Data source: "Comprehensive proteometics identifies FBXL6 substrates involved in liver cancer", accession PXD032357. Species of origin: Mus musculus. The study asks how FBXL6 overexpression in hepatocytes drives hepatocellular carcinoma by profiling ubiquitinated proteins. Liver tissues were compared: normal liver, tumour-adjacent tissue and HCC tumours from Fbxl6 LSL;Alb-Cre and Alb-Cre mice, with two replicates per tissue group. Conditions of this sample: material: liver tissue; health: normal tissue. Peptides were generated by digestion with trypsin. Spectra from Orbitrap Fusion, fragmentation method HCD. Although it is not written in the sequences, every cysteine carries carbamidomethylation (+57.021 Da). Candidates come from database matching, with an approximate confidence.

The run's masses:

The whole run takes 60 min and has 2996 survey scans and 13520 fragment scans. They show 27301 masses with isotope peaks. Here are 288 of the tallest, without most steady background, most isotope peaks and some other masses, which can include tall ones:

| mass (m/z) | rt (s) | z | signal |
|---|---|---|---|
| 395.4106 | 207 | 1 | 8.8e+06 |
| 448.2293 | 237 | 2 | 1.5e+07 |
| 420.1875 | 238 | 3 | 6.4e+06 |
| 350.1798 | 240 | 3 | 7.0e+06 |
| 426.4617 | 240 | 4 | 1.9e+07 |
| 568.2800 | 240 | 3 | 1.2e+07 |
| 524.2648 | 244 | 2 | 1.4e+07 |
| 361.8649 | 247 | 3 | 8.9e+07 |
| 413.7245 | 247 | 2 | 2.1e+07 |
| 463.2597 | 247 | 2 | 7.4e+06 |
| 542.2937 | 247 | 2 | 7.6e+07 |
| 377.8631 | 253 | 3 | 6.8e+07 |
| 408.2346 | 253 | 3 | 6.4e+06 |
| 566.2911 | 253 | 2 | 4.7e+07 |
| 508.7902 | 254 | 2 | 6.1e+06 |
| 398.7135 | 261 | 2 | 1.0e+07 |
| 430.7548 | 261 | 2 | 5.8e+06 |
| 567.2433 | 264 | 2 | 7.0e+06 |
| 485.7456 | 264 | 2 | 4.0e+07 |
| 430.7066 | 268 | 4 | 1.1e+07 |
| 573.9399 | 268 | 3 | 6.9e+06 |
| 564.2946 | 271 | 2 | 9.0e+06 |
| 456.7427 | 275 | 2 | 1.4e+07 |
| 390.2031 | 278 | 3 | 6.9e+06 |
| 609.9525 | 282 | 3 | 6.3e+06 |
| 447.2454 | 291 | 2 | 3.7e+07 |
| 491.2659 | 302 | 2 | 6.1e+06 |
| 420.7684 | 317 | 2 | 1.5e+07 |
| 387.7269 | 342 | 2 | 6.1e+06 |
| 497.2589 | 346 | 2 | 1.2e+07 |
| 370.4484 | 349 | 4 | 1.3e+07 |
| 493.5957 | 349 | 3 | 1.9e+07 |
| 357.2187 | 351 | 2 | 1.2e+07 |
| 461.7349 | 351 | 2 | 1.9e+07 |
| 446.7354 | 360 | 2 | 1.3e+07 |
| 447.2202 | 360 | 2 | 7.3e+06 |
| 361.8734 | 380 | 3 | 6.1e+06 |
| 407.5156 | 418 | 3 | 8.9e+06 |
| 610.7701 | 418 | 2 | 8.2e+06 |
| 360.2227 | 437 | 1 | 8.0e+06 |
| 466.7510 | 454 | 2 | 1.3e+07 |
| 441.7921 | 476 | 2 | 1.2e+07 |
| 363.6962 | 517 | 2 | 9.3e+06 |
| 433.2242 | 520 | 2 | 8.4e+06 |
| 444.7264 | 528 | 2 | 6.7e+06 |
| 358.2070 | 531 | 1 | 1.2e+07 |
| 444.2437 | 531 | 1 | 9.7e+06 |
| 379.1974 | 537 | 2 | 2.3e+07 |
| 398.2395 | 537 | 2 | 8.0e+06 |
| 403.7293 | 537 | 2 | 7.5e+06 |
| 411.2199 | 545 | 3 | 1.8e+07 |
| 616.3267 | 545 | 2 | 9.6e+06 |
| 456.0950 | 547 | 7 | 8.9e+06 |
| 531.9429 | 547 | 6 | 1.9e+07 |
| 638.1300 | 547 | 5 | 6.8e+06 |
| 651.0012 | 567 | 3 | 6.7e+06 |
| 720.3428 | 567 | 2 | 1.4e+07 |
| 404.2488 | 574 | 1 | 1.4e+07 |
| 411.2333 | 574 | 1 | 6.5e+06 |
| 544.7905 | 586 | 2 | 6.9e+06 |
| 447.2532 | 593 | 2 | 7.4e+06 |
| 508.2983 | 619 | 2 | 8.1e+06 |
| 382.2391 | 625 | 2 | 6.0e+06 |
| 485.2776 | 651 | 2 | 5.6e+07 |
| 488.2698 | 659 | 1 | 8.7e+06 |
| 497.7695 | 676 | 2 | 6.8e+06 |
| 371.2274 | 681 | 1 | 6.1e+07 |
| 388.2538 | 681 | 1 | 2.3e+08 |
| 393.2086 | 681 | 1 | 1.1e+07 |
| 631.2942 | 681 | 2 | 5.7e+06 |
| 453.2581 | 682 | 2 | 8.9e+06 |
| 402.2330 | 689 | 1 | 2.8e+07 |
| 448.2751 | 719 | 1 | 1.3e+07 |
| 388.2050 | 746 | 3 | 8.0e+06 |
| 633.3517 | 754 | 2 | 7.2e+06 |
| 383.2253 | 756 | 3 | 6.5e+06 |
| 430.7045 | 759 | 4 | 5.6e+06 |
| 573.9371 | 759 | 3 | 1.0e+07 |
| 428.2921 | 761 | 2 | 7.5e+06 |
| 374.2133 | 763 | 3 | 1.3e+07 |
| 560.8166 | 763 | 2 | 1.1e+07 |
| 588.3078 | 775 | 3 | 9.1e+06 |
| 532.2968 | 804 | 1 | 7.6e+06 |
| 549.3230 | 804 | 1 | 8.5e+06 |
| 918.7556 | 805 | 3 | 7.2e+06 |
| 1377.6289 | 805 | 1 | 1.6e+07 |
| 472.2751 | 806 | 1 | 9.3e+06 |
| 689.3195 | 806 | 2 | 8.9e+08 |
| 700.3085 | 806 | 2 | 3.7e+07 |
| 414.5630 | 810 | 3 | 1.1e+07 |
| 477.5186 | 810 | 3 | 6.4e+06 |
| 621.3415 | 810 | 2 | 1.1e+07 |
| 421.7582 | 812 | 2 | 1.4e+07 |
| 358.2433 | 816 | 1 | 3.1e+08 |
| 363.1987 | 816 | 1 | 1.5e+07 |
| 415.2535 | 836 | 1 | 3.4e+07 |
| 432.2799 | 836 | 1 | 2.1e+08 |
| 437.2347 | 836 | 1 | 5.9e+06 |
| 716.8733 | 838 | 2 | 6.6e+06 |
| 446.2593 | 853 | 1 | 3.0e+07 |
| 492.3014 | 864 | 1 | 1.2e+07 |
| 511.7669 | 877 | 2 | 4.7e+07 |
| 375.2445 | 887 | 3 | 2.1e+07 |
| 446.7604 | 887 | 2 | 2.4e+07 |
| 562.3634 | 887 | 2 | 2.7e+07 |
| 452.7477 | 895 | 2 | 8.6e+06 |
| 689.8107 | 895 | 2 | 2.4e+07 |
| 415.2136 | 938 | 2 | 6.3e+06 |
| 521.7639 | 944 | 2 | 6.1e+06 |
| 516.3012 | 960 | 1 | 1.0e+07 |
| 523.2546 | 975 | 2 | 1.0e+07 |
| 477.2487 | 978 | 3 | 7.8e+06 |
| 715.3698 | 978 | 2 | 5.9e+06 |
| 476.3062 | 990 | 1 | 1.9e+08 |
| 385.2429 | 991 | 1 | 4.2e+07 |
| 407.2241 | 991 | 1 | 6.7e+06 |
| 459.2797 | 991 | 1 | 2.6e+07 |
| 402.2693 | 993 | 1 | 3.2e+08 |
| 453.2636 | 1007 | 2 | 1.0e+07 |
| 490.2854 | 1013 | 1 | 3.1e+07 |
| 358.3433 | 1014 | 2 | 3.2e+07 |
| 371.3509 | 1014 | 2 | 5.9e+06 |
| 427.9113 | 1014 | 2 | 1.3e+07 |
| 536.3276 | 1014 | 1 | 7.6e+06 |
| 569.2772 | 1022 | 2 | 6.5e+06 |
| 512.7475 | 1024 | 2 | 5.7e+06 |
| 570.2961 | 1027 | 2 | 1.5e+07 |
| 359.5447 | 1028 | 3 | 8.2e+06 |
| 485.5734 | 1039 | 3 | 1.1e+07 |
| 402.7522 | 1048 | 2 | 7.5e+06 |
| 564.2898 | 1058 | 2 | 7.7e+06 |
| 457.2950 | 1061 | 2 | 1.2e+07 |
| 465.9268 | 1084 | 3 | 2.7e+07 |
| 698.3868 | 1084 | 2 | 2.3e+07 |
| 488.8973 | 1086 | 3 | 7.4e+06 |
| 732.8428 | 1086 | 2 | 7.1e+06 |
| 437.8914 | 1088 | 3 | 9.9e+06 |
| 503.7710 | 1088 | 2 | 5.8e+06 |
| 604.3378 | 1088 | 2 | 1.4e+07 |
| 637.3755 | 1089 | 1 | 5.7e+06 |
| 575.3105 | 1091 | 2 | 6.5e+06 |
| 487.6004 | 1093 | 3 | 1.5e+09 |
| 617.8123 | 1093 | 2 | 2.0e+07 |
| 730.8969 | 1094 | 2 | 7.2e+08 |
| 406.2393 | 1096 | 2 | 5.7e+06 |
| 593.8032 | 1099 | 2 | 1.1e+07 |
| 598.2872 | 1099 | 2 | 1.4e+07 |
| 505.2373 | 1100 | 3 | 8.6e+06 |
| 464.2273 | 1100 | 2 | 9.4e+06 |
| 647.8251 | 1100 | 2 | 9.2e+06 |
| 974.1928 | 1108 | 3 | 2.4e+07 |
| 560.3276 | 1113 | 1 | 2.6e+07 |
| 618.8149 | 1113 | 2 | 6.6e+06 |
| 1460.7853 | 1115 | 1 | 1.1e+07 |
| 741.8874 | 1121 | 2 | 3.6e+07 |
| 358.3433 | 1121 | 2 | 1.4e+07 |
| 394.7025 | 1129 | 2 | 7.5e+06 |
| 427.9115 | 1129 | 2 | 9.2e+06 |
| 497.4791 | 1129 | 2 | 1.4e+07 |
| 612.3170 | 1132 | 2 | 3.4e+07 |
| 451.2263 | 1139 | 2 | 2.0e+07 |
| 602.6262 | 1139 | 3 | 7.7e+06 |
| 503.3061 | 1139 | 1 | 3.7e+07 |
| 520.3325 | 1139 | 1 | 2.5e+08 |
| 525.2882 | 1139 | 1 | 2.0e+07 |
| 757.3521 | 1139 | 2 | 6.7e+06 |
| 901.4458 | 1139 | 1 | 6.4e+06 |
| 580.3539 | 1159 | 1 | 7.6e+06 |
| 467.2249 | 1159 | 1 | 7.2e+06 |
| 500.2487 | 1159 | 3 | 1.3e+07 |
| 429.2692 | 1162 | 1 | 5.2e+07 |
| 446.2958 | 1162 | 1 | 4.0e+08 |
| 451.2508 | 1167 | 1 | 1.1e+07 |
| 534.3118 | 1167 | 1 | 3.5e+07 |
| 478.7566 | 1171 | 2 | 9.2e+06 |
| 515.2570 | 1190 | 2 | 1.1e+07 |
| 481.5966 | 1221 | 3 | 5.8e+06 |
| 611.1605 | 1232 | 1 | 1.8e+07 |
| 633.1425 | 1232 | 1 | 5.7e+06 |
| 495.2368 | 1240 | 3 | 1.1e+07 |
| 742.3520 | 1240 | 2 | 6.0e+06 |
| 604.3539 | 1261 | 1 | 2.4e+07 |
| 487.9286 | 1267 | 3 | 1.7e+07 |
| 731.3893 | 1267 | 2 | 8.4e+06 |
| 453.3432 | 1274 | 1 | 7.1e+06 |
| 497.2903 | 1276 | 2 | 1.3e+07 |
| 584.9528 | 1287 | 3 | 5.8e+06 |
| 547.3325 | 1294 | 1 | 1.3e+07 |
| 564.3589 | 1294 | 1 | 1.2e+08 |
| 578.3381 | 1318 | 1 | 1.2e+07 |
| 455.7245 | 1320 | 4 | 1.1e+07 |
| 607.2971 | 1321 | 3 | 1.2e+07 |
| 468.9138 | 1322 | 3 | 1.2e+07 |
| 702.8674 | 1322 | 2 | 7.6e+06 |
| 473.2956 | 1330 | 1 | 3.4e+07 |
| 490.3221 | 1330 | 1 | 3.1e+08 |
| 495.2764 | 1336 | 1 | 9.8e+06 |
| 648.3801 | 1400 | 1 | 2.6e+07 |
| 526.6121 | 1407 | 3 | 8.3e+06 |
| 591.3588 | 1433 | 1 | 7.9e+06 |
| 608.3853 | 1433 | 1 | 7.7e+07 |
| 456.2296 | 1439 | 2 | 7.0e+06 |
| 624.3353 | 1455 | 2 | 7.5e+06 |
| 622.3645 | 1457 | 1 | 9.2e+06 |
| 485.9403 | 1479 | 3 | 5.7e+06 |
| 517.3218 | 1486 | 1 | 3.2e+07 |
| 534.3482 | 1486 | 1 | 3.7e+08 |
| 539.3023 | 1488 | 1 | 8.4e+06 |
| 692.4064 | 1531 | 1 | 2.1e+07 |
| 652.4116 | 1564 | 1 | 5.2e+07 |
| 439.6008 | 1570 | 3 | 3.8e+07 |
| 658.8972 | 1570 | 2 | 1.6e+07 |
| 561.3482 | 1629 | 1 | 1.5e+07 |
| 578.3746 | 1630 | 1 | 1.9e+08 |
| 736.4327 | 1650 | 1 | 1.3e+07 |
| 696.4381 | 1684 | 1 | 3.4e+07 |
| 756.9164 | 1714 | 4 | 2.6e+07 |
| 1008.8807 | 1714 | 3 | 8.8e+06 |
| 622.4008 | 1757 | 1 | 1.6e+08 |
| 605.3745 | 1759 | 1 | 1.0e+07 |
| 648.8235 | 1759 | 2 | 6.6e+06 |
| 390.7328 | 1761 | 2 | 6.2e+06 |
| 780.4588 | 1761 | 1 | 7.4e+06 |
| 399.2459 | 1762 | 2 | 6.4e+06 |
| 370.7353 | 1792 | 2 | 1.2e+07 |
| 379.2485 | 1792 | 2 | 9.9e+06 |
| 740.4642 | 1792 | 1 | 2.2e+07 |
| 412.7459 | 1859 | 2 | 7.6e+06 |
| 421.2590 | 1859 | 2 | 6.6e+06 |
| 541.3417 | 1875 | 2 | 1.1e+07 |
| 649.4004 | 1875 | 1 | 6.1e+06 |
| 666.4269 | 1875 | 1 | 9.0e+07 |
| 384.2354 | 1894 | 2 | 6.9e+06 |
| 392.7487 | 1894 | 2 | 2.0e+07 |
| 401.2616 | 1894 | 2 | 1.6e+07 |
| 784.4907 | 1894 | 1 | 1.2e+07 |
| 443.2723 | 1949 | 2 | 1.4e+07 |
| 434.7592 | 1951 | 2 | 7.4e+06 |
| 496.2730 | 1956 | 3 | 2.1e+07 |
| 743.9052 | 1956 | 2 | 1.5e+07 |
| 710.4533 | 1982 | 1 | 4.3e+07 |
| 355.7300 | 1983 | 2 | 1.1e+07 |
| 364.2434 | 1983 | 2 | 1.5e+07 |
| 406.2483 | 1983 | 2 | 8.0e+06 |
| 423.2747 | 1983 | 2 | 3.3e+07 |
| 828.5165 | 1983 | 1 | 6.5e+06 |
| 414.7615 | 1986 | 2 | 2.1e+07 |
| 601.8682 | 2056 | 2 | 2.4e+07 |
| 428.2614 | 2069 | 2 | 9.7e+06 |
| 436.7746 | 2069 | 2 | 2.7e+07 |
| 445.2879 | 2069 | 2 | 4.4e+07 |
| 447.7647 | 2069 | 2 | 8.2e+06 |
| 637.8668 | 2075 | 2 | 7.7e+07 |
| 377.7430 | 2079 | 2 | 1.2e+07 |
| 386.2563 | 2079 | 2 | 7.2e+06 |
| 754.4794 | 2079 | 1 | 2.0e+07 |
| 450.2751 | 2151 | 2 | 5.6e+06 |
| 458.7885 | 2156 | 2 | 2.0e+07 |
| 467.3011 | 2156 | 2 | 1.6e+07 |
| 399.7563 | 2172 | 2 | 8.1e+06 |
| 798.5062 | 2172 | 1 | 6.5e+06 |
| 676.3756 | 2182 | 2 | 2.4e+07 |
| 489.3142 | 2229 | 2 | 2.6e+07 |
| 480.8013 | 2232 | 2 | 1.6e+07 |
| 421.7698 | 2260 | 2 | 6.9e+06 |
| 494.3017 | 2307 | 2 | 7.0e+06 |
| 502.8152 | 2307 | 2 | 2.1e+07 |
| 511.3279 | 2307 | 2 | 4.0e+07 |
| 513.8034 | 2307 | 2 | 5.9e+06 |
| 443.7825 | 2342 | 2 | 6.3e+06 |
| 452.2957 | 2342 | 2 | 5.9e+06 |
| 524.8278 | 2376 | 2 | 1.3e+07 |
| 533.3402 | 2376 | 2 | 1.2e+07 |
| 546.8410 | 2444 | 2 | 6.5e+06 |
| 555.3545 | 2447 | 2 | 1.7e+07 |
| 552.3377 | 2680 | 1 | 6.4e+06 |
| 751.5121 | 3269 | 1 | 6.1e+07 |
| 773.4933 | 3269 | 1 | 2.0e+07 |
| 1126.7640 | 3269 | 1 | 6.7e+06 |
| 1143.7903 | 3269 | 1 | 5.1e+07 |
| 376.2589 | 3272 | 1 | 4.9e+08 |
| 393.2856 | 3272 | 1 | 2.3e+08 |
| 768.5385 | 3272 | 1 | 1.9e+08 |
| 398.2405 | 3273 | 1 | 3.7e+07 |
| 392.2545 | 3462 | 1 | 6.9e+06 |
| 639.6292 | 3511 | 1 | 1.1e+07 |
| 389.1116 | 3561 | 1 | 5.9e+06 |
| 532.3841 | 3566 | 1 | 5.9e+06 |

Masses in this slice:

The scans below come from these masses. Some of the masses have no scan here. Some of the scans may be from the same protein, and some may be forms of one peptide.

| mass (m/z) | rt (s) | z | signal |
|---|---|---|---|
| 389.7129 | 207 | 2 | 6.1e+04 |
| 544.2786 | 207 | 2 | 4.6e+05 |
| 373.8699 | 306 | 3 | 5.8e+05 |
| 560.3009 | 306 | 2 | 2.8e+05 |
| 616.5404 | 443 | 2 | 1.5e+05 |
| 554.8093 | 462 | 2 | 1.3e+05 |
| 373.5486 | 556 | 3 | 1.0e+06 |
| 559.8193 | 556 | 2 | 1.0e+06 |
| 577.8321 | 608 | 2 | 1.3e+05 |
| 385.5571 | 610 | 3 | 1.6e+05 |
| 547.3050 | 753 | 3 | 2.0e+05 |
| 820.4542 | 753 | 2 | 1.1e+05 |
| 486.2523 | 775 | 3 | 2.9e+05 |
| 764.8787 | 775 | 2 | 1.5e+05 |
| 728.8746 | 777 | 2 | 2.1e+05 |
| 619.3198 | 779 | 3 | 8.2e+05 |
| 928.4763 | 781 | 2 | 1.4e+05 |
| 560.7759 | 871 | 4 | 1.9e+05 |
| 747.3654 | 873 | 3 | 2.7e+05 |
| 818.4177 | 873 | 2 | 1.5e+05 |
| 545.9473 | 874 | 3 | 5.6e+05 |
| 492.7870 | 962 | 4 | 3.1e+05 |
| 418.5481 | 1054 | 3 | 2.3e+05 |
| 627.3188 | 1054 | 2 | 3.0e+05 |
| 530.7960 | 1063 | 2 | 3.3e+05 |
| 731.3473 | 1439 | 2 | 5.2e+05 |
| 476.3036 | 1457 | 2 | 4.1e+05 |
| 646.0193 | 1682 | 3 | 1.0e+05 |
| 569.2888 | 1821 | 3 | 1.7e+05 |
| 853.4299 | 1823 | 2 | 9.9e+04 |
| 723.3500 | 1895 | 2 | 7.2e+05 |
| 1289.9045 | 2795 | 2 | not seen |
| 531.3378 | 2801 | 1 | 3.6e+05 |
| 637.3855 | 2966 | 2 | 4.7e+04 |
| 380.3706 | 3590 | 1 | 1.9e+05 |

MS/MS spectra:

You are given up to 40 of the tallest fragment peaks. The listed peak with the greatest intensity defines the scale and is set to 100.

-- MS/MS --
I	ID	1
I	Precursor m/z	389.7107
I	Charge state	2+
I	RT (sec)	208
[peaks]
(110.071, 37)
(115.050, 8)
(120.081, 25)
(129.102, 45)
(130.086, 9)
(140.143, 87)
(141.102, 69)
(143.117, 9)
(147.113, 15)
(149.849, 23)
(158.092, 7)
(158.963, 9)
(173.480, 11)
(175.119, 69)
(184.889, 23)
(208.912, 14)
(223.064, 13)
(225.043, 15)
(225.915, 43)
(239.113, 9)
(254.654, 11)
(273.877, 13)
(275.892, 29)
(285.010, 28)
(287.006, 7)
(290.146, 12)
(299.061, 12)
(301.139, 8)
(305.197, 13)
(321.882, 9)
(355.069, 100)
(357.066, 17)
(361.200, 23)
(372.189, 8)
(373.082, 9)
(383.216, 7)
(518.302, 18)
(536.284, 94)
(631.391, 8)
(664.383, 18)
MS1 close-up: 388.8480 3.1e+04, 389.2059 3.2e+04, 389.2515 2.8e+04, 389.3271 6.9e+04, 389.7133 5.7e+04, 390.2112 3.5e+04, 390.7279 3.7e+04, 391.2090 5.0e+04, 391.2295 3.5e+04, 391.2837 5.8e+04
Ion assignments: nothing assigned
Peptide candidates: not identified

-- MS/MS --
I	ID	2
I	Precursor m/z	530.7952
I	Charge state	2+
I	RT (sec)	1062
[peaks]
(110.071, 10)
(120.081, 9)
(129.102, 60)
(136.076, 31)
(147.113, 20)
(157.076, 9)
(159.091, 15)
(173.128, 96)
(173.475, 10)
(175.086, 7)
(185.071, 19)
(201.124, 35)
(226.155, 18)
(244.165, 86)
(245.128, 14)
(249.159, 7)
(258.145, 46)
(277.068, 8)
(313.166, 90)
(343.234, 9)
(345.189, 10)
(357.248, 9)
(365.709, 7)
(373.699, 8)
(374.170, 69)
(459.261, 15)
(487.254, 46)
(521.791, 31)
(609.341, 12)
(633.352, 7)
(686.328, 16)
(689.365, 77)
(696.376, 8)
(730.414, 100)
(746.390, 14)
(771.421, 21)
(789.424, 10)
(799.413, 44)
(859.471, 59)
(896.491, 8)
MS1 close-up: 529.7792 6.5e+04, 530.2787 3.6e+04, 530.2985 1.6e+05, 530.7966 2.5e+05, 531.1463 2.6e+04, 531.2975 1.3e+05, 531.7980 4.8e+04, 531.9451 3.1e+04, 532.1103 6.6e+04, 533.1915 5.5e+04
Ion assignments: nothing assigned
Peptide candidates: unidentified

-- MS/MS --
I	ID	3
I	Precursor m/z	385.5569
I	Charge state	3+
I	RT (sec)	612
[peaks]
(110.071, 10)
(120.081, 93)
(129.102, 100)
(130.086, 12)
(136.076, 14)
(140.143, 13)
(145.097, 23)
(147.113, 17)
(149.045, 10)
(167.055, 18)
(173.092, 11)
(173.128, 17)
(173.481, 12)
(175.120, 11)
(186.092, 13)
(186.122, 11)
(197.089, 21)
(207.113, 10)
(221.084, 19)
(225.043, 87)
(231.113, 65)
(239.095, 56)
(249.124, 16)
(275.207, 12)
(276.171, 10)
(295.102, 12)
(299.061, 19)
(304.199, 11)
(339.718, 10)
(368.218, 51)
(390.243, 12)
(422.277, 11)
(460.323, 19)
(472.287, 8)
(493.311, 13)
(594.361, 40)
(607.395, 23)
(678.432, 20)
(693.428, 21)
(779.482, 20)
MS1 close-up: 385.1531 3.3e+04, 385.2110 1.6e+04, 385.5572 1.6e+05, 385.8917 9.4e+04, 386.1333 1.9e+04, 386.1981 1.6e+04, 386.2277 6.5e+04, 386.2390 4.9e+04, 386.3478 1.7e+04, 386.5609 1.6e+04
Ion assignments: y1 147.113; y4 460.323; y5 607.395; y5^2+ 304.199; y6 678.432; y6^2+ 339.718; y7 779.482; y7^2+ 390.243; y1-18 129.102; y1-17 130.086; y2-18 186.122; a2 249.124; Imm-F 120.081
Peptide candidates:
  EFVTAFKKGK (0.99)

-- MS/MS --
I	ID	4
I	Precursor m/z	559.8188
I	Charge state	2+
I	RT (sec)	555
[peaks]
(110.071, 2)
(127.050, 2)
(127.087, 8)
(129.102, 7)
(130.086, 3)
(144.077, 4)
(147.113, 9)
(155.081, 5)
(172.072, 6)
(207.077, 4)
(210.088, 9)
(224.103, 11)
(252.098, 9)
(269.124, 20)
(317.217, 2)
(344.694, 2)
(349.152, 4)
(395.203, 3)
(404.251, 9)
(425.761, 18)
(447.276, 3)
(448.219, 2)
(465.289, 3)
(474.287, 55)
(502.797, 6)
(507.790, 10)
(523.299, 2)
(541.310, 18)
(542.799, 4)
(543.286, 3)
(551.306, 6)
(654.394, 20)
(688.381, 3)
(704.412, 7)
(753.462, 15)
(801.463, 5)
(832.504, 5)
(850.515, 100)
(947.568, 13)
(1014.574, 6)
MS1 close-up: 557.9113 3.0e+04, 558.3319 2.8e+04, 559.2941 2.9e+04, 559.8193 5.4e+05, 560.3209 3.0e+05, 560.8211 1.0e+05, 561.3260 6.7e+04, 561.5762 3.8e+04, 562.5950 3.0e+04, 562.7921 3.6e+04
Ion assignments: y1 147.113; y3 317.217; y4 404.251; y5 541.310; y6 654.394; y7 753.462; y8 850.515; y8^2+ 425.761; y9 947.568; y9^2+ 474.287; y10^2+ 502.797; b2 172.072; b3 269.124; y1-18 129.102; y1-17 130.086; y5-18 523.299; y8-18 832.504; b3-17 252.098; b4-17 349.152; b5-17 448.219; a2 144.077; precursor-17^2+ 551.306; internal GP-28 127.087; internal GP 155.081; internal IHSG 395.203; Imm-H 110.071
Peptide candidates:
  NGPPVIHSGIK (0.99)

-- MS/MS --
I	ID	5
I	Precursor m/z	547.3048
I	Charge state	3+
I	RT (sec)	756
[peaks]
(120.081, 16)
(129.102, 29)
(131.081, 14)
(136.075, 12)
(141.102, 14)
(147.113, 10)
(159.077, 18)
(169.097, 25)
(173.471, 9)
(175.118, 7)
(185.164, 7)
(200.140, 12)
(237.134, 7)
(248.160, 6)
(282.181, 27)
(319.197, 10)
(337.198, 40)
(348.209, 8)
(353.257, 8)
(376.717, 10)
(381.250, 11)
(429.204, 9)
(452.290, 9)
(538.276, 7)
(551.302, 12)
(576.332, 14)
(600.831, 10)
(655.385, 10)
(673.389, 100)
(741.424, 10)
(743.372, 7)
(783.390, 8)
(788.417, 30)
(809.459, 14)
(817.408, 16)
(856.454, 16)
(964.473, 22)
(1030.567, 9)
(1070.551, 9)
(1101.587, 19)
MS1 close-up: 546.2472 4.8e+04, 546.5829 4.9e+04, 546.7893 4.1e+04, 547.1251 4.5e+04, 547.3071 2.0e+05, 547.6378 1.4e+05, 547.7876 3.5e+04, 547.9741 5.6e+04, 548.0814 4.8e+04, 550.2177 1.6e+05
Ion assignments: y1 147.113; y2 248.160; y3 319.197; y6 576.332; y7 673.389; y7^2+ 337.198; y8 788.417; y9 1030.567; y10 1101.587; y10^2+ 551.302; y11^2+ 600.831; y14^2+ 741.424; b2 159.077; y1-18 129.102; y7-18 655.385; a2 131.081; internal PA-28 141.102; internal PA 169.097; internal PAL 282.181; internal PALV 381.250; internal PALVA 452.290
Peptide candidates:
  ASPALVAK(gg)DPGTVATK (0.99)

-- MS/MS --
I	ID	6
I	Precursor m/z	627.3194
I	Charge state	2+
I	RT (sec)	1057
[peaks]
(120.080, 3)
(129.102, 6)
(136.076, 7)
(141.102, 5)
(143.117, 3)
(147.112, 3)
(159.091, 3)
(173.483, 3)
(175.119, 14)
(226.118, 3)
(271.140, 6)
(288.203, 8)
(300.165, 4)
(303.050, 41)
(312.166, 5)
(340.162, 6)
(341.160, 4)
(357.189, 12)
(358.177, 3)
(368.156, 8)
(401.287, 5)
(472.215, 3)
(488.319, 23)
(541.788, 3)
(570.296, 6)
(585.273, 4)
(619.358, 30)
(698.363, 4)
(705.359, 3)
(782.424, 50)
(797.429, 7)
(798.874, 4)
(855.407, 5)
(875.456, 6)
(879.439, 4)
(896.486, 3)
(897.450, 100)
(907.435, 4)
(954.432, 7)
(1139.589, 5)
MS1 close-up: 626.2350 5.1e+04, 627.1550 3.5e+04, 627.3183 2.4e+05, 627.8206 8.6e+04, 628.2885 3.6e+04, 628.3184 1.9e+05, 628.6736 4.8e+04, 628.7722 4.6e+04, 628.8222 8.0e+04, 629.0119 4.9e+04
Ion assignments: y1 175.119; y2 288.203; y3 401.287; y4 488.319; y5 619.358; y6 782.424; y7 897.450; y8 1139.589; y8^2+ 570.296; b2 357.189; b3 472.215; y7-18 879.439; b2-17 340.162; Imm-Y 136.076
Peptide candidates:
  NK(gg)DYMSIIR (0.99)

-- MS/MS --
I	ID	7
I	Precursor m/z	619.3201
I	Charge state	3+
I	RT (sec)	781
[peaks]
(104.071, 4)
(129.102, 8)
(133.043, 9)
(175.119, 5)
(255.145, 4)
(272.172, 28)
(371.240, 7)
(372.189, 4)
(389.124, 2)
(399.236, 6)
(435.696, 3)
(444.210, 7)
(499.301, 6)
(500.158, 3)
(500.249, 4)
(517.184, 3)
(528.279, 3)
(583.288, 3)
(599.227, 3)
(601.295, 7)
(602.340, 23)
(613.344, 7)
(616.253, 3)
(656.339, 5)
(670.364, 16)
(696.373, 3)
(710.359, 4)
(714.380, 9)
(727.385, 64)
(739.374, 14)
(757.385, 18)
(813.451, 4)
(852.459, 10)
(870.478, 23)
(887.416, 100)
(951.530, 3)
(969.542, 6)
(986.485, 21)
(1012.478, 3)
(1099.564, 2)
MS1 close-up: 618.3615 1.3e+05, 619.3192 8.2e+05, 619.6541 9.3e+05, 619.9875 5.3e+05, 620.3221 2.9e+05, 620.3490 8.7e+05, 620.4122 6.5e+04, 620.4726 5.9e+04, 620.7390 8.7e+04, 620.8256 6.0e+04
Ion assignments: y1 175.119; y2 272.172; y3 371.240; y4 499.301; y5 613.344; y6 670.364; y7 727.385; y8 887.416; y8^2+ 444.210; y9 986.485; y10 1099.564; b3 399.236; b4 528.279; b6 656.339; b7 757.385; b8 870.478; b9 969.542; y2-17 255.145; y7-17 710.359; y8-17^2+ 435.696; b7-18 739.374; b8-18 852.459; b9-18 951.530; a2 129.102; internal K(gg)E 372.189; internal CGGN 389.124; internal K(gg)EGA 500.249; Imm-C(cam) 133.043
Peptide candidates:
  GVK(gg)EGATLVCGGNQVPR (0.99)

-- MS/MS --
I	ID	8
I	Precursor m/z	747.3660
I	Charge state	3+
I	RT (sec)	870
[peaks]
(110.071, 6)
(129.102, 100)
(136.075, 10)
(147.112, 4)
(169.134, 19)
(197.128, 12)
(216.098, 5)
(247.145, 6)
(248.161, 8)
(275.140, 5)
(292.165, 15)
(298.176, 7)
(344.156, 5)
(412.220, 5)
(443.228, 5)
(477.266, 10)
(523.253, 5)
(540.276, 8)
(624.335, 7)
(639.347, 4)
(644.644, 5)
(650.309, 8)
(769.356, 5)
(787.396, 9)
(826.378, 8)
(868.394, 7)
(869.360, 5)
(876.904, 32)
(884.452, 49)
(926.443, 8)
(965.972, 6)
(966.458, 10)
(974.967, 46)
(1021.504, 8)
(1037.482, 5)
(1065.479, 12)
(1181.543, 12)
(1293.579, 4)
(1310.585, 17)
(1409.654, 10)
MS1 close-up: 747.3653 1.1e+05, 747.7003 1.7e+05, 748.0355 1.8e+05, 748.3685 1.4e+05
Ion assignments: y1 147.112; y2 248.161; y4 477.266; y5 624.335; y6 787.396; y7 884.452; y8 1021.504; y9 1181.543; y10 1310.585; y11 1409.654; y12^2+ 769.356; y13^2+ 826.378; y14^2+ 876.904; y15^2+ 926.443; y16^2+ 974.967; y16^3+ 650.309; b2 292.165; y1-18 129.102; y14-17^2+ 868.394; y16-17^2+ 966.458; b2-17 275.140; internal PV-28 169.134; internal PV 197.128; internal TN 216.098; internal PVT 298.176; internal TNQ 344.156; internal PVTN 412.220; internal VTNQ 443.228; internal PVTNQ 540.276; internal PVTNQV 639.347; Imm-H 110.071; Imm-Y 136.075
Peptide candidates:
  YKPVTNQVECHPYFTQTK (0.99)

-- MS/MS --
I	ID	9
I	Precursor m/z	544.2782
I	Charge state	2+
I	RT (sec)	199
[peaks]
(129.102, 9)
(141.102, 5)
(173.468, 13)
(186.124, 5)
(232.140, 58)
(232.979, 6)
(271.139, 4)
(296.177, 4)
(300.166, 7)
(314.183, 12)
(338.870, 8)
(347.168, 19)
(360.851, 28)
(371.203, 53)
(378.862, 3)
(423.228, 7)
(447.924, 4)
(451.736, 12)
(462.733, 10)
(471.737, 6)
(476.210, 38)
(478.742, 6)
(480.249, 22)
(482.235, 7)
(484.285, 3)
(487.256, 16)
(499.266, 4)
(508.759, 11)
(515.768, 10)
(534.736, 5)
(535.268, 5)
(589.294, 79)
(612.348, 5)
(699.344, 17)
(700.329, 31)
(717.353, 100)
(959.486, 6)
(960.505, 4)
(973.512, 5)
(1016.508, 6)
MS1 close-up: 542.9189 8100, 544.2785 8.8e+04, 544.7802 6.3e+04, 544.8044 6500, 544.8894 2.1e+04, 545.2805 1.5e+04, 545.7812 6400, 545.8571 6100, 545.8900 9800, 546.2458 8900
Ion assignments: nothing assigned
Peptide candidates: no reliable match

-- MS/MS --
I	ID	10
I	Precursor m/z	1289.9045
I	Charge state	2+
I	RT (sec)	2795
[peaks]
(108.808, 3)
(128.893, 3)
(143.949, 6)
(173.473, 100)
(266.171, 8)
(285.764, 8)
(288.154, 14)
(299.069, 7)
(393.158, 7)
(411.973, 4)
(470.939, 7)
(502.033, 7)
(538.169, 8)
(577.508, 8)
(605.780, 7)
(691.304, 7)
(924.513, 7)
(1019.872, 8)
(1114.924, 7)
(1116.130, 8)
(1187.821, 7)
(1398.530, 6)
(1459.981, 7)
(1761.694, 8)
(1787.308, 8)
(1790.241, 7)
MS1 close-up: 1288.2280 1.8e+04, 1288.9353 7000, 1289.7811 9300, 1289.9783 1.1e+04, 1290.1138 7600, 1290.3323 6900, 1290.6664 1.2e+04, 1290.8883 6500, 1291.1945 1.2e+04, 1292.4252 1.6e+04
Ion assignments: nothing assigned
Peptide candidates: unknown

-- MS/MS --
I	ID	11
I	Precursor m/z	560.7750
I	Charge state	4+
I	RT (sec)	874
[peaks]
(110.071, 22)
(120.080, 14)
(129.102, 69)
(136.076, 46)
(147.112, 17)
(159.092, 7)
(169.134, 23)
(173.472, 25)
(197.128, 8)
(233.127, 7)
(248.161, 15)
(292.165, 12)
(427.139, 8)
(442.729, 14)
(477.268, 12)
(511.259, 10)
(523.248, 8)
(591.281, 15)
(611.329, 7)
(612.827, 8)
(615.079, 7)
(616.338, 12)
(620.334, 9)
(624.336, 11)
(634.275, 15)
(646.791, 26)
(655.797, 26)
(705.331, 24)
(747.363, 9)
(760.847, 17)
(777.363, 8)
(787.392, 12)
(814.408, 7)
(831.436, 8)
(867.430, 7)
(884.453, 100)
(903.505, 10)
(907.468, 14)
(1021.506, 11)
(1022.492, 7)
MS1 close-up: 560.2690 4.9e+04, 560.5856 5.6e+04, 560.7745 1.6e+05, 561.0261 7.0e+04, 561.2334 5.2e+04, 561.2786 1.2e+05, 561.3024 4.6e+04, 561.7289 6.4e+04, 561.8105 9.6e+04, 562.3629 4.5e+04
Same neutral mass as scan 8, in a different charge state and at about the same time. Recurring here: scan 8's b2, y1, y2, y4, y5, y6, y7 and y8.
Ion assignments: y1 147.112; y2 248.161; y4 477.268; y5 624.336; y6 787.392; y7 884.453; y7^2+ 442.729; y8 1021.506; y8^2+ 511.259; y9^2+ 591.281; y10^2+ 655.797; y11^2+ 705.331; b2 292.165; b7 831.436; y1-18 129.102; y7-17 867.430; y10-18^2+ 646.791; y12-17^2+ 760.847; b7-17 814.408; precursor^3+ 747.363; internal PV-28 169.134; internal PV 197.128; internal ECH 427.139; Imm-H 110.071; Imm-F 120.080; Imm-Y 136.076
Peptide candidates:
  YKPVTNQVECHPYFTQTK (0.99)

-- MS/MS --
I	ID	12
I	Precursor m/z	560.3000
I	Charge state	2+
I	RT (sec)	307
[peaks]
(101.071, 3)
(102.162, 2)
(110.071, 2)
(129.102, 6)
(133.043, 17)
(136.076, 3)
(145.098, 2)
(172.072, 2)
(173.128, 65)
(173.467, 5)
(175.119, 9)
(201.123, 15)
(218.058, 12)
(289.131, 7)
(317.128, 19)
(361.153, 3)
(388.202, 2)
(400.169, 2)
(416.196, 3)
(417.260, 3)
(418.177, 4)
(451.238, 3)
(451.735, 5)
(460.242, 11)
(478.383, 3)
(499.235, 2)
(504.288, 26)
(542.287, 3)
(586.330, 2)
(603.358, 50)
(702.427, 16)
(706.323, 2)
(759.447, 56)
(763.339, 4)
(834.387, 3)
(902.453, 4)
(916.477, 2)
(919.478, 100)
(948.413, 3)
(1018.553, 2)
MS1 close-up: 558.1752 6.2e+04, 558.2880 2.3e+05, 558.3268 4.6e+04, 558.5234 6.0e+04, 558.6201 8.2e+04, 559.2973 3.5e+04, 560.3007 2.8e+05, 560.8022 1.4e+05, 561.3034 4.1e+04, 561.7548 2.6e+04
Ion assignments: y1 175.119; y2 417.260; y3 504.288; y4 603.358; y5 702.427; y6 759.447; y7 919.478; y7^2+ 460.242; y8 1018.553; b2 201.123; b3 361.153; b4 418.177; y4-17 586.330; y7-17 902.453; y7-18^2+ 451.238; b4-18 400.169; b5-18 499.235; a2 173.128; internal CG 218.058; internal VCG 317.128; internal VCGV 416.196; Imm-C(cam) 133.043
Peptide candidates:
  TVCGVVSK(gg)R (0.99)

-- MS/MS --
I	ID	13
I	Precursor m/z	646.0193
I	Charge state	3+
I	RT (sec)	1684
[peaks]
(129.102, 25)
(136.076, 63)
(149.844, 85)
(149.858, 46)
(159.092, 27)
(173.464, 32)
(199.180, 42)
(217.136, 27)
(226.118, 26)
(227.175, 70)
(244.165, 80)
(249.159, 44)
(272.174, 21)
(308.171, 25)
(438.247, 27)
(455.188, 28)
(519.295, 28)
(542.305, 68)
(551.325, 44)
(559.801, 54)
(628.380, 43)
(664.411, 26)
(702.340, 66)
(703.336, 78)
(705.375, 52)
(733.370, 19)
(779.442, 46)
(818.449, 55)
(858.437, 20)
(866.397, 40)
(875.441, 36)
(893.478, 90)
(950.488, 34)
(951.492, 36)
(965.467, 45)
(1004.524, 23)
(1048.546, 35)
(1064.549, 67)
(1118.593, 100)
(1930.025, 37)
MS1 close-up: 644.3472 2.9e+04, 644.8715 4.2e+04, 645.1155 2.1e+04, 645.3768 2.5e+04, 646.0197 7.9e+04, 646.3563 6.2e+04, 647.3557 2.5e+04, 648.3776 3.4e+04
Ion assignments: y2 244.165; y4 438.247; y5 551.325; y6 664.411; y7 779.442; y8 893.478; y10 1118.593; y10^2+ 559.801; b3 519.295; b4 705.375; b5 818.449; y1-18 129.102; y9-17 1004.524; a2 249.159; internal LL-28 199.180; internal PQ 226.118; internal LL 227.175; internal LGH 308.171; internal PQND 455.188; internal K(gg)WL 542.305; Imm-Y 136.076; Imm-W 159.092
Peptide candidates:
  IYK(gg)WLPQNDLLGHPK (0.75)
  LYK(gg)WIPQNDLLGHPK (0.25)
The sequence fits with Ile and with Leu.

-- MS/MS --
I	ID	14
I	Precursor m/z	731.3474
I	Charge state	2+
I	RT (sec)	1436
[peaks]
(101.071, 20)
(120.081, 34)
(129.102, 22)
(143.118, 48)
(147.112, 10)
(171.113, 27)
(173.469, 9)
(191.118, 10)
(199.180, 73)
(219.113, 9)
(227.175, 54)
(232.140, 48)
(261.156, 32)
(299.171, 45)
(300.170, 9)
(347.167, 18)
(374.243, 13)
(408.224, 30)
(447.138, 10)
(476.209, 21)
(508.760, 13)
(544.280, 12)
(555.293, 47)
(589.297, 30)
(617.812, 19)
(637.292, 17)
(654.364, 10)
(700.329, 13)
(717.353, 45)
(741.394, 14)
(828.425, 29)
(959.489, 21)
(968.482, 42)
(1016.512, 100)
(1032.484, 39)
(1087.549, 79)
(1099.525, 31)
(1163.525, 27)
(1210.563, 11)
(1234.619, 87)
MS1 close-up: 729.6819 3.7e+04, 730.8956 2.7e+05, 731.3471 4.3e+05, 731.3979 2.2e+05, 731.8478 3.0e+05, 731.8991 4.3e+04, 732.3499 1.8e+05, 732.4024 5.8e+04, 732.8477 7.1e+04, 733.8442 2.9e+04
Ion assignments: y1 147.112; y2 261.156; y3 408.224; y4 555.293; y5 654.364; y6 741.394; y7 828.425; y9 1032.484; y10 1163.525; b2 171.113; b3 299.171; y1-18 129.102; y9-64 968.482; y10-64 1099.525; y11-18^2+ 637.292; a2 143.118; Imm-Q 101.071; Imm-F 120.081
Peptide candidates:
  AVQMGM(ox)SSVFFNK (0.99)

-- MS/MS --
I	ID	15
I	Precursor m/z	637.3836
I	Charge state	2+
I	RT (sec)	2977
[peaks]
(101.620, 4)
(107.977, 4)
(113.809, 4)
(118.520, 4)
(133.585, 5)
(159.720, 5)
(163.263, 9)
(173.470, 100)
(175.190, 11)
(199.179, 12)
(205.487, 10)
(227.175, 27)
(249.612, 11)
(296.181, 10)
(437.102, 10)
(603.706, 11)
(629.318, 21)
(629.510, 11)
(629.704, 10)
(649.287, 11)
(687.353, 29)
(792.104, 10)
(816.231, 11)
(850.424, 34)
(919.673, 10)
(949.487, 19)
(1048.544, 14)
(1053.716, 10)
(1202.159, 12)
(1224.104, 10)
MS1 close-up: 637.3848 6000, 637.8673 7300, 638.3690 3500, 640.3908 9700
Ion assignments: nothing assigned
Peptide candidates: unidentified

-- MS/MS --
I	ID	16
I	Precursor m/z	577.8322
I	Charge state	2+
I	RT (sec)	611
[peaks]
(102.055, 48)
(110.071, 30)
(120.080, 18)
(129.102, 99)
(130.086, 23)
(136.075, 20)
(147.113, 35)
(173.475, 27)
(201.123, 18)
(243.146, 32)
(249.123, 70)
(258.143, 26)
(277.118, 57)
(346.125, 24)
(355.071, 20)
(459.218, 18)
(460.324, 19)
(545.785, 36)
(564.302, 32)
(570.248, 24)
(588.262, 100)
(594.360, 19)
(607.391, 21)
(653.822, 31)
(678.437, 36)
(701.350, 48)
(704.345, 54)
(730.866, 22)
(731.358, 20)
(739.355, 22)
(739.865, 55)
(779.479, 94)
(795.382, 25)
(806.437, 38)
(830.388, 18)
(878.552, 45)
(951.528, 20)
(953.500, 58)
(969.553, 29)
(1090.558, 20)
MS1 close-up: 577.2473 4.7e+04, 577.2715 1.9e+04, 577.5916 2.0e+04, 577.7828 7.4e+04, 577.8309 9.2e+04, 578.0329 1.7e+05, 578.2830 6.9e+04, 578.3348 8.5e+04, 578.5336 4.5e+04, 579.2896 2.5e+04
The same neutral mass as scan 3, in a different charge state and at about the same time. Shared peaks include scan 3's y1, y4, y5, y6 and y7.
Ion assignments: y1 147.113; y4 460.324; y5 607.391; y6 678.437; y7 779.479; y8 878.552; b2 277.118; b8 951.528; y1-18 129.102; y1-17 130.086; b4-18 459.218; a1 102.055; a2 249.123; Imm-F 120.080
Peptide candidates:
  EFVTAFKKGK (0.99)

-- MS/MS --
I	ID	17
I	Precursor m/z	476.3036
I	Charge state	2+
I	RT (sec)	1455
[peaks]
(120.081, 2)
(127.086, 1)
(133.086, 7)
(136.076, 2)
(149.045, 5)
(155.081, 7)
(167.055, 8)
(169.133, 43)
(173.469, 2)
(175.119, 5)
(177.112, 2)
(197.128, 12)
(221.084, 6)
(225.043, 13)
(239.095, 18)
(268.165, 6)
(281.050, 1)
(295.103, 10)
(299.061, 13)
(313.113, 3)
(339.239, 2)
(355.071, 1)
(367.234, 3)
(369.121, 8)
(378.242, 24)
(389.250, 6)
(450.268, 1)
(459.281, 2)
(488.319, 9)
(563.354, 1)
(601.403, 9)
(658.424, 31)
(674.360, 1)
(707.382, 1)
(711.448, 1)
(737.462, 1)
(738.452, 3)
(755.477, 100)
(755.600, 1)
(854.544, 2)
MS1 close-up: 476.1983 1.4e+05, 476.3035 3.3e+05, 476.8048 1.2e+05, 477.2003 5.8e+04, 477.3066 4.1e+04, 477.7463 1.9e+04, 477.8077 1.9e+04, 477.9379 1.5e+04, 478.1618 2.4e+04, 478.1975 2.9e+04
Ion assignments: y1 175.119; y3 389.250; y4 488.319; y5 601.403; y6 658.424; y7 755.477; y7^2+ 378.242; y8 854.544; b2 197.128; b6 563.354; y7-18 737.462; y7-17 738.452; a2 169.133; internal PG-28 127.086; internal PG 155.081; internal PGL 268.165; internal VPGL 367.234
Peptide candidates:
  PVPGLVTLR (0.99)

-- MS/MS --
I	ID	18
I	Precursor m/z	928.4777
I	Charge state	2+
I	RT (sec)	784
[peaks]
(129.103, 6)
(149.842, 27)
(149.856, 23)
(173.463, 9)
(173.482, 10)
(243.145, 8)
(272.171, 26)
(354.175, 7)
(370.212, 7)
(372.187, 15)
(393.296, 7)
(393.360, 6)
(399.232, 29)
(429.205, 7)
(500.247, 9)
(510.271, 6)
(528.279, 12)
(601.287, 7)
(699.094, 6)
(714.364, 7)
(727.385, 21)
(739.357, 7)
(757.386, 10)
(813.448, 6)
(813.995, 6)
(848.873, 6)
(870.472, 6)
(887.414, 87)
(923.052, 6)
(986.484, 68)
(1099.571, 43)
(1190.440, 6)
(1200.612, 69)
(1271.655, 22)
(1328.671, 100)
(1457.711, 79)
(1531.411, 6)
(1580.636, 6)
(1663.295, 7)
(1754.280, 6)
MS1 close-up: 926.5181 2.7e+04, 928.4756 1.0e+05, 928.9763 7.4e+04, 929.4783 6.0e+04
The same neutral mass as scan 7, at another charge and at about the same time. The peaks in common include that scan's b4, b7, b8, y2, y7, y8, y9 and y10.
Ion assignments: y2 272.171; y7 727.385; y8 887.414; y9 986.484; y10 1099.571; y11 1200.612; y12 1271.655; y13 1328.671; y14 1457.711; b3 399.232; b4 528.279; b7 757.386; b8 870.472; b4-18 510.271; a2 129.103; internal K(gg)E-18 354.175; internal K(gg)E 372.187; internal K(gg)EGA 500.247
Peptide candidates:
  GVK(gg)EGATLVCGGNQVPR (0.99)

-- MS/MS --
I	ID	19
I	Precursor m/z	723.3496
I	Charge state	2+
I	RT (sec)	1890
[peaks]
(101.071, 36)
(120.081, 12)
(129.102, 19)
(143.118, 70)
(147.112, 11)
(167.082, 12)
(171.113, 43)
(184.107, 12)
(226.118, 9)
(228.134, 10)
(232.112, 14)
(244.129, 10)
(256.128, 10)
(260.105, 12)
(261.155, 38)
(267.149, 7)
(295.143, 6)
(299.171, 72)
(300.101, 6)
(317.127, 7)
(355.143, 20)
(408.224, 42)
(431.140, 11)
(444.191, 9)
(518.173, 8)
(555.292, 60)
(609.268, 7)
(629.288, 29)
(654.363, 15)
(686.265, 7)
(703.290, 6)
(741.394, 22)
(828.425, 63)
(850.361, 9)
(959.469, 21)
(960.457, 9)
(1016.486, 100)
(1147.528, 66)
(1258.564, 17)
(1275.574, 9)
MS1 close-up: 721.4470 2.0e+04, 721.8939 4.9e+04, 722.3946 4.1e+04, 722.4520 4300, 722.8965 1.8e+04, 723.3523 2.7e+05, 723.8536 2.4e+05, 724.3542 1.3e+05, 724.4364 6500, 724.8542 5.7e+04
Against scan 14, the neutral mass is about 16.00 Da lighter. Shared peaks include that scan's b3, y1, y2, y3, y4, y5, y6 and y7. Moved by the same mass: scan 14's y9 to 1016.486, y10 to 1147.528.
Ion assignments: y1 147.112; y2 261.155; y3 408.224; y4 555.292; y5 654.363; y6 741.394; y7 828.425; y8 959.469; y9 1016.486; y10 1147.528; y11 1275.574; b2 171.113; b3 299.171; y1-18 129.102; y2-17 244.129; y11-17 1258.564; y11-18^2+ 629.288; a2 143.118; internal VQ 228.134; internal QM-28 232.112; internal QM 260.105; internal FF-28 267.149; internal FF 295.143; internal QMG 317.127; Imm-Q 101.071; Imm-F 120.081
Peptide candidates:
  AVQMGMSSVFFNK (0.99)

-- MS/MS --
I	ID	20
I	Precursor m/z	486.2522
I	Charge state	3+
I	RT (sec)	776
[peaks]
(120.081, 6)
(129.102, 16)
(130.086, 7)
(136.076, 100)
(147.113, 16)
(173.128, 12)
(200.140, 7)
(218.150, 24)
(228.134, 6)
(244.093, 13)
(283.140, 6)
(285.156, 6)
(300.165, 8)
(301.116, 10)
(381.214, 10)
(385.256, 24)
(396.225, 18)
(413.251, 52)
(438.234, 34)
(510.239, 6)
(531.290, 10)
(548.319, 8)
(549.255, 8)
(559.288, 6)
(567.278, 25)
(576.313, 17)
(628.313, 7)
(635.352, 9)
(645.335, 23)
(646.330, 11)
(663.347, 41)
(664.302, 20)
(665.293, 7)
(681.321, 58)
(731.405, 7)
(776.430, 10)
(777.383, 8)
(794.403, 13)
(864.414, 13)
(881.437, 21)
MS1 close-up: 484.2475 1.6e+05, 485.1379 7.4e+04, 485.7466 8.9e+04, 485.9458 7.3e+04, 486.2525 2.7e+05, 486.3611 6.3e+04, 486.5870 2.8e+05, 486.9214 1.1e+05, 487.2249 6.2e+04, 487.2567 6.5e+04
Ion assignments: y1 147.113; y2 218.150; y3 381.214; y4 438.234; y5 567.278; y6 681.321; y7 794.403; y8 881.437; b3 300.165; b4 413.251; b5 576.313; b6 663.347; b7 776.430; y1-18 129.102; y1-17 130.086; y2-18 200.140; y7-17 777.383; y8-17 864.414; b3-17 283.140; b4-17 396.225; b5-17 559.288; b6-18 645.335; a4 385.256; a5 548.319; a6 635.352; internal NI 228.134; internal NE 244.093; internal GNI 285.156; internal NEG 301.116; Imm-Y 136.076
Peptide candidates:
  KGNIYSLNEGYAK (0.99)

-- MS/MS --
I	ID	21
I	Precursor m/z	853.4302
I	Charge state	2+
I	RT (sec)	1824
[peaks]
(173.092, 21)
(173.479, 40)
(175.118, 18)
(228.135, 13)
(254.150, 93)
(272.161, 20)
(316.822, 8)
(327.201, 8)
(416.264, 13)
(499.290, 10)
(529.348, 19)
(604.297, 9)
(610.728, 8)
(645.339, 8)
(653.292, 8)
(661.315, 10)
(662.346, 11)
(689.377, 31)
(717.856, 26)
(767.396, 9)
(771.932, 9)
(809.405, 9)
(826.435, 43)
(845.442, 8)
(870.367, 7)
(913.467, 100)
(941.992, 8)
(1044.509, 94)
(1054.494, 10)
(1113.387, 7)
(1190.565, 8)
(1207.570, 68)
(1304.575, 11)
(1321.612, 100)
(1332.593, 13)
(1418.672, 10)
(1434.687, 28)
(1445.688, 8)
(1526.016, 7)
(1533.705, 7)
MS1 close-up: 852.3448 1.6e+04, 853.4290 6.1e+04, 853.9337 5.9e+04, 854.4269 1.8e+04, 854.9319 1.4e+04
Ion assignments: y1 175.118; y3 416.264; y4 529.348; y5 689.377; y6 826.435; y7 913.467; y8 1044.509; y9 1207.570; y9^2+ 604.297; y10 1321.612; y10^2+ 661.315; y11 1434.687; y11^2+ 717.856; y12^2+ 767.396; b2 173.092; b3 272.161; b5 499.290; b6 662.346; b12 1418.672; y6-17 809.405; y9-17 1190.565; y10-17 1304.575; b3-18 254.150; internal LN 228.135; internal VLN 327.201
Peptide candidates:
  ATVLNYMSHCIQIR (0.99)

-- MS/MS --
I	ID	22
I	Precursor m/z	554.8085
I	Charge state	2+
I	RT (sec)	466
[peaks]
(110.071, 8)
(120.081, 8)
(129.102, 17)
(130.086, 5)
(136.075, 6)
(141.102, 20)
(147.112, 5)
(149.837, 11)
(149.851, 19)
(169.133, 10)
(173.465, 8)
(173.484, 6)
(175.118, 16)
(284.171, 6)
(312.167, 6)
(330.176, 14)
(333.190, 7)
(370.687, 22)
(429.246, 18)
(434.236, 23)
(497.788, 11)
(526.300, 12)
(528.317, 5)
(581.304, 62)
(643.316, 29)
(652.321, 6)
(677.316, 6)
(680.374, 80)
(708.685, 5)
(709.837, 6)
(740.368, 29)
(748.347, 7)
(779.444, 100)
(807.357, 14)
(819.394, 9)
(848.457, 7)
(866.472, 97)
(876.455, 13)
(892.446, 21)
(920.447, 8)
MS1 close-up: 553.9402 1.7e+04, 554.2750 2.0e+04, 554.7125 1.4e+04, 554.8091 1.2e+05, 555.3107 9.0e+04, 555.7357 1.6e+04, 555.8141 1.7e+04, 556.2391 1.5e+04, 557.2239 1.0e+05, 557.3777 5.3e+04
Ion assignments: y1 175.118; y3 333.190; y4 434.236; y5 581.304; y6 680.374; y7 779.444; y8 866.472; b2 330.176; b3 429.246; b4 528.317; y8-18 848.457; b2-18 312.167; Imm-F 120.081
Peptide candidates:
  K(gg)SVVFTSAR (0.99)

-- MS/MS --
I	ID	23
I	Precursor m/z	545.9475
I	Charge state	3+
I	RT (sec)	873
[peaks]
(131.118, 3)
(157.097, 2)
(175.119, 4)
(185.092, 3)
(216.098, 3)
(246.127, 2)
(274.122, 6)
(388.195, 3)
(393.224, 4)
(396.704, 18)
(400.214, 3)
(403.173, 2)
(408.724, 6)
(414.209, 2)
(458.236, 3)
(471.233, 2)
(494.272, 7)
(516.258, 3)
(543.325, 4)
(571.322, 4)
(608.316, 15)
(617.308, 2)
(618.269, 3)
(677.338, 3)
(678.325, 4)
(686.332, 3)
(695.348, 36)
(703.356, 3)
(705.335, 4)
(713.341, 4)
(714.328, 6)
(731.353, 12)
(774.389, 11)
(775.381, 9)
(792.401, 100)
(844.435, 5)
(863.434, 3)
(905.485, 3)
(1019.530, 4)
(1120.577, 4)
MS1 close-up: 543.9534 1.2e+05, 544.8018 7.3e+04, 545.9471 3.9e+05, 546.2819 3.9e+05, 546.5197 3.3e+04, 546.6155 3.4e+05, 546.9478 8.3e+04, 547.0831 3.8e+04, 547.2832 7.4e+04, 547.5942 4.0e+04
Ion assignments: y1 175.119; y3 393.224; y4 494.272; y5 608.316; y6 695.348; y7 792.401; y7^2+ 396.704; y8 905.485; y9 1019.530; y10 1120.577; b2 274.122; b3 516.258; b4 617.308; b5 731.353; b6 844.435; y6-18 677.338; y6-17 678.325; y7-18 774.389; y7-17 775.381; y7-17^2+ 388.195; b5-18 713.341; b5-17 714.328; b6-17^2+ 414.209; a2 246.127; a5 703.356; internal PS-28 157.097; internal PS 185.092; internal TN 216.098; internal CK(gg) 403.173; internal K(gg)TN 458.236; internal K(gg)TNL 571.322; internal CK(gg)TN 618.269
Peptide candidates:
  ICK(gg)TNLPSNTAFR (0.99)

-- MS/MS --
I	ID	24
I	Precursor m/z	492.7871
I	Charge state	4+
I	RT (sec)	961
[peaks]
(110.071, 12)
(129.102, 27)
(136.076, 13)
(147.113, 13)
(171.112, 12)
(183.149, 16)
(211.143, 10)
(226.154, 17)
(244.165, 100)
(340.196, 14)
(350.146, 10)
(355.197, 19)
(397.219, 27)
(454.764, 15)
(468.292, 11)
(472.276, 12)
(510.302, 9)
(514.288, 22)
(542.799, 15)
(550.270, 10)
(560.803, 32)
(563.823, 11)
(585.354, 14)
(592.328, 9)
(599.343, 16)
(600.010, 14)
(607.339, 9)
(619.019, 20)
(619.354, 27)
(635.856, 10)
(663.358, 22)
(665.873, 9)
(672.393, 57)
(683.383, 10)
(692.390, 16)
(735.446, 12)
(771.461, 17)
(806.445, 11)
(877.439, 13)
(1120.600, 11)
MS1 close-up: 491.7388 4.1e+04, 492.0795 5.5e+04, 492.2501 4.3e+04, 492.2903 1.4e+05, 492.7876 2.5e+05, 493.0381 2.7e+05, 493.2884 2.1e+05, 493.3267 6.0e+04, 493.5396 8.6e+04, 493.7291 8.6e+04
Ion assignments: y1 147.113; y2 244.165; y4 472.276; y5 585.354; y6 672.393; y7 771.461; y8^2+ 454.764; y10 1120.600; y10^2+ 560.803; y12^2+ 665.873; y15^3+ 600.010; y16^3+ 619.019; b2 171.112; b4 510.302; b6 735.446; b10^2+ 599.343; b12^2+ 692.390; y1-18 129.102; y2-18 226.154; y3-18 355.197; b12-18^2+ 683.383; internal PL-28 183.149; internal PL 211.143; internal PK(gg) 340.196; internal PDH 350.146; internal GPK(gg) 397.219; internal PK(gg)K 468.292; Imm-H 110.071; y16^3+ iso1 619.354
Peptide candidates:
  IGPK(gg)KPLPDHVSIVEPK (0.75)
  IGPKK(gg)PLPDHVSIVEPK (0.20)
Too few site-determining ions to place the modification firmly.

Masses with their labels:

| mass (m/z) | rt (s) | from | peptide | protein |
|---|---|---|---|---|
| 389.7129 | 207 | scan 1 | not assigned | - |
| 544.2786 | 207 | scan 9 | not assigned | - |
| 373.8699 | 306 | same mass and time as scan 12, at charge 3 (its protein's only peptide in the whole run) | TVCGVVSK(gg)R | Hk1 (rests on one peptide) |
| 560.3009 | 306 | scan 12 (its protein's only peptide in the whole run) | TVCGVVSK(gg)R | Hk1 (rests on one peptide) |
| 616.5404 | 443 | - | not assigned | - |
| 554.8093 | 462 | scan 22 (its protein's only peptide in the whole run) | K(gg)SVVFTSAR | Ca14 (rests on one peptide) |
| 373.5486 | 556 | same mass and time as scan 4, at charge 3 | NGPPVIHSGIK | Uox |
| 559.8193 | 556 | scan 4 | NGPPVIHSGIK | Uox |
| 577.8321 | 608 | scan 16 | EFVTAFKKGK | Pdia4 |
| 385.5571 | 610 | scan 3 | EFVTAFKKGK | Pdia4 |
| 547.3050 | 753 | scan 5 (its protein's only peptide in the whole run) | ASPALVAK(gg)DPGTVATK | Stam (rests on one peptide) |
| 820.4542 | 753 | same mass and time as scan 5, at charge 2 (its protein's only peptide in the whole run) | ASPALVAK(gg)DPGTVATK | Stam (rests on one peptide) |
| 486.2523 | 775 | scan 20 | KGNIYSLNEGYAK | Fbp1 |
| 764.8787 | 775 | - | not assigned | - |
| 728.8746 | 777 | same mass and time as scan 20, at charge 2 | KGNIYSLNEGYAK | Fbp1 |
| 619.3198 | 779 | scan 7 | GVK(gg)EGATLVCGGNQVPR | Aldh1l1 |
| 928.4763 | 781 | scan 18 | GVK(gg)EGATLVCGGNQVPR | Aldh1l1 |
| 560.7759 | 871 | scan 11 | YKPVTNQVECHPYFTQTK | Akr1d1 |
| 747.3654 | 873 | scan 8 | YKPVTNQVECHPYFTQTK | Akr1d1 |
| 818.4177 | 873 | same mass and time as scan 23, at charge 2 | ICK(gg)TNLPSNTAFR | Xdh |
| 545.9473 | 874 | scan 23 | ICK(gg)TNLPSNTAFR | Xdh |
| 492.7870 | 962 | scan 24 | IGPK(gg)KPLPDHVSIVEPK (site uncertain) | Rps3 |
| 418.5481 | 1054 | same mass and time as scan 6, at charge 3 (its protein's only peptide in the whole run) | NK(gg)DYMSIIR | Gne (rests on one peptide) |
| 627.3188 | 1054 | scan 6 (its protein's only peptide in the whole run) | NK(gg)DYMSIIR | Gne (rests on one peptide) |
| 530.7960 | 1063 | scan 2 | not assigned | - |
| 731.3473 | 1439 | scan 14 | AVQMGM(ox)SSVFFNK | Aldh1l1 |
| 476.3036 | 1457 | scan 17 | PVPGLVTLR | Pzp |
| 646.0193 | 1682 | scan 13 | IYK(gg)WLPQNDLLGHPK (I or L uncertain) | Ugt2b36 |
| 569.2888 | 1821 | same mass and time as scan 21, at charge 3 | ATVLNYMSHCIQIR | Pzp |
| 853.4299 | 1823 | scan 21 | ATVLNYMSHCIQIR | Pzp |
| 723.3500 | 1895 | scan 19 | AVQMGMSSVFFNK | Aldh1l1 |
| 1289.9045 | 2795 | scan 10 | not assigned | - |
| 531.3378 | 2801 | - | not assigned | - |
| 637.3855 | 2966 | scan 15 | not assigned | - |
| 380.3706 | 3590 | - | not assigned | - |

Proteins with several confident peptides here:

- Scans 7, 14, 18 and 19: 2 peptides of Cytosolic 10-formyltetrahydrofolate dehydrogenase (Aldh1l1, Q8R0Y6). These scans cover residues 691-703 and 765-781 of its 902 residues.
- Scans 17 and 21: 2 peptides of Pregnancy zone protein (Pzp, Q61838). These scans cover residues 257-265 and 824-837 of its 1495 residues.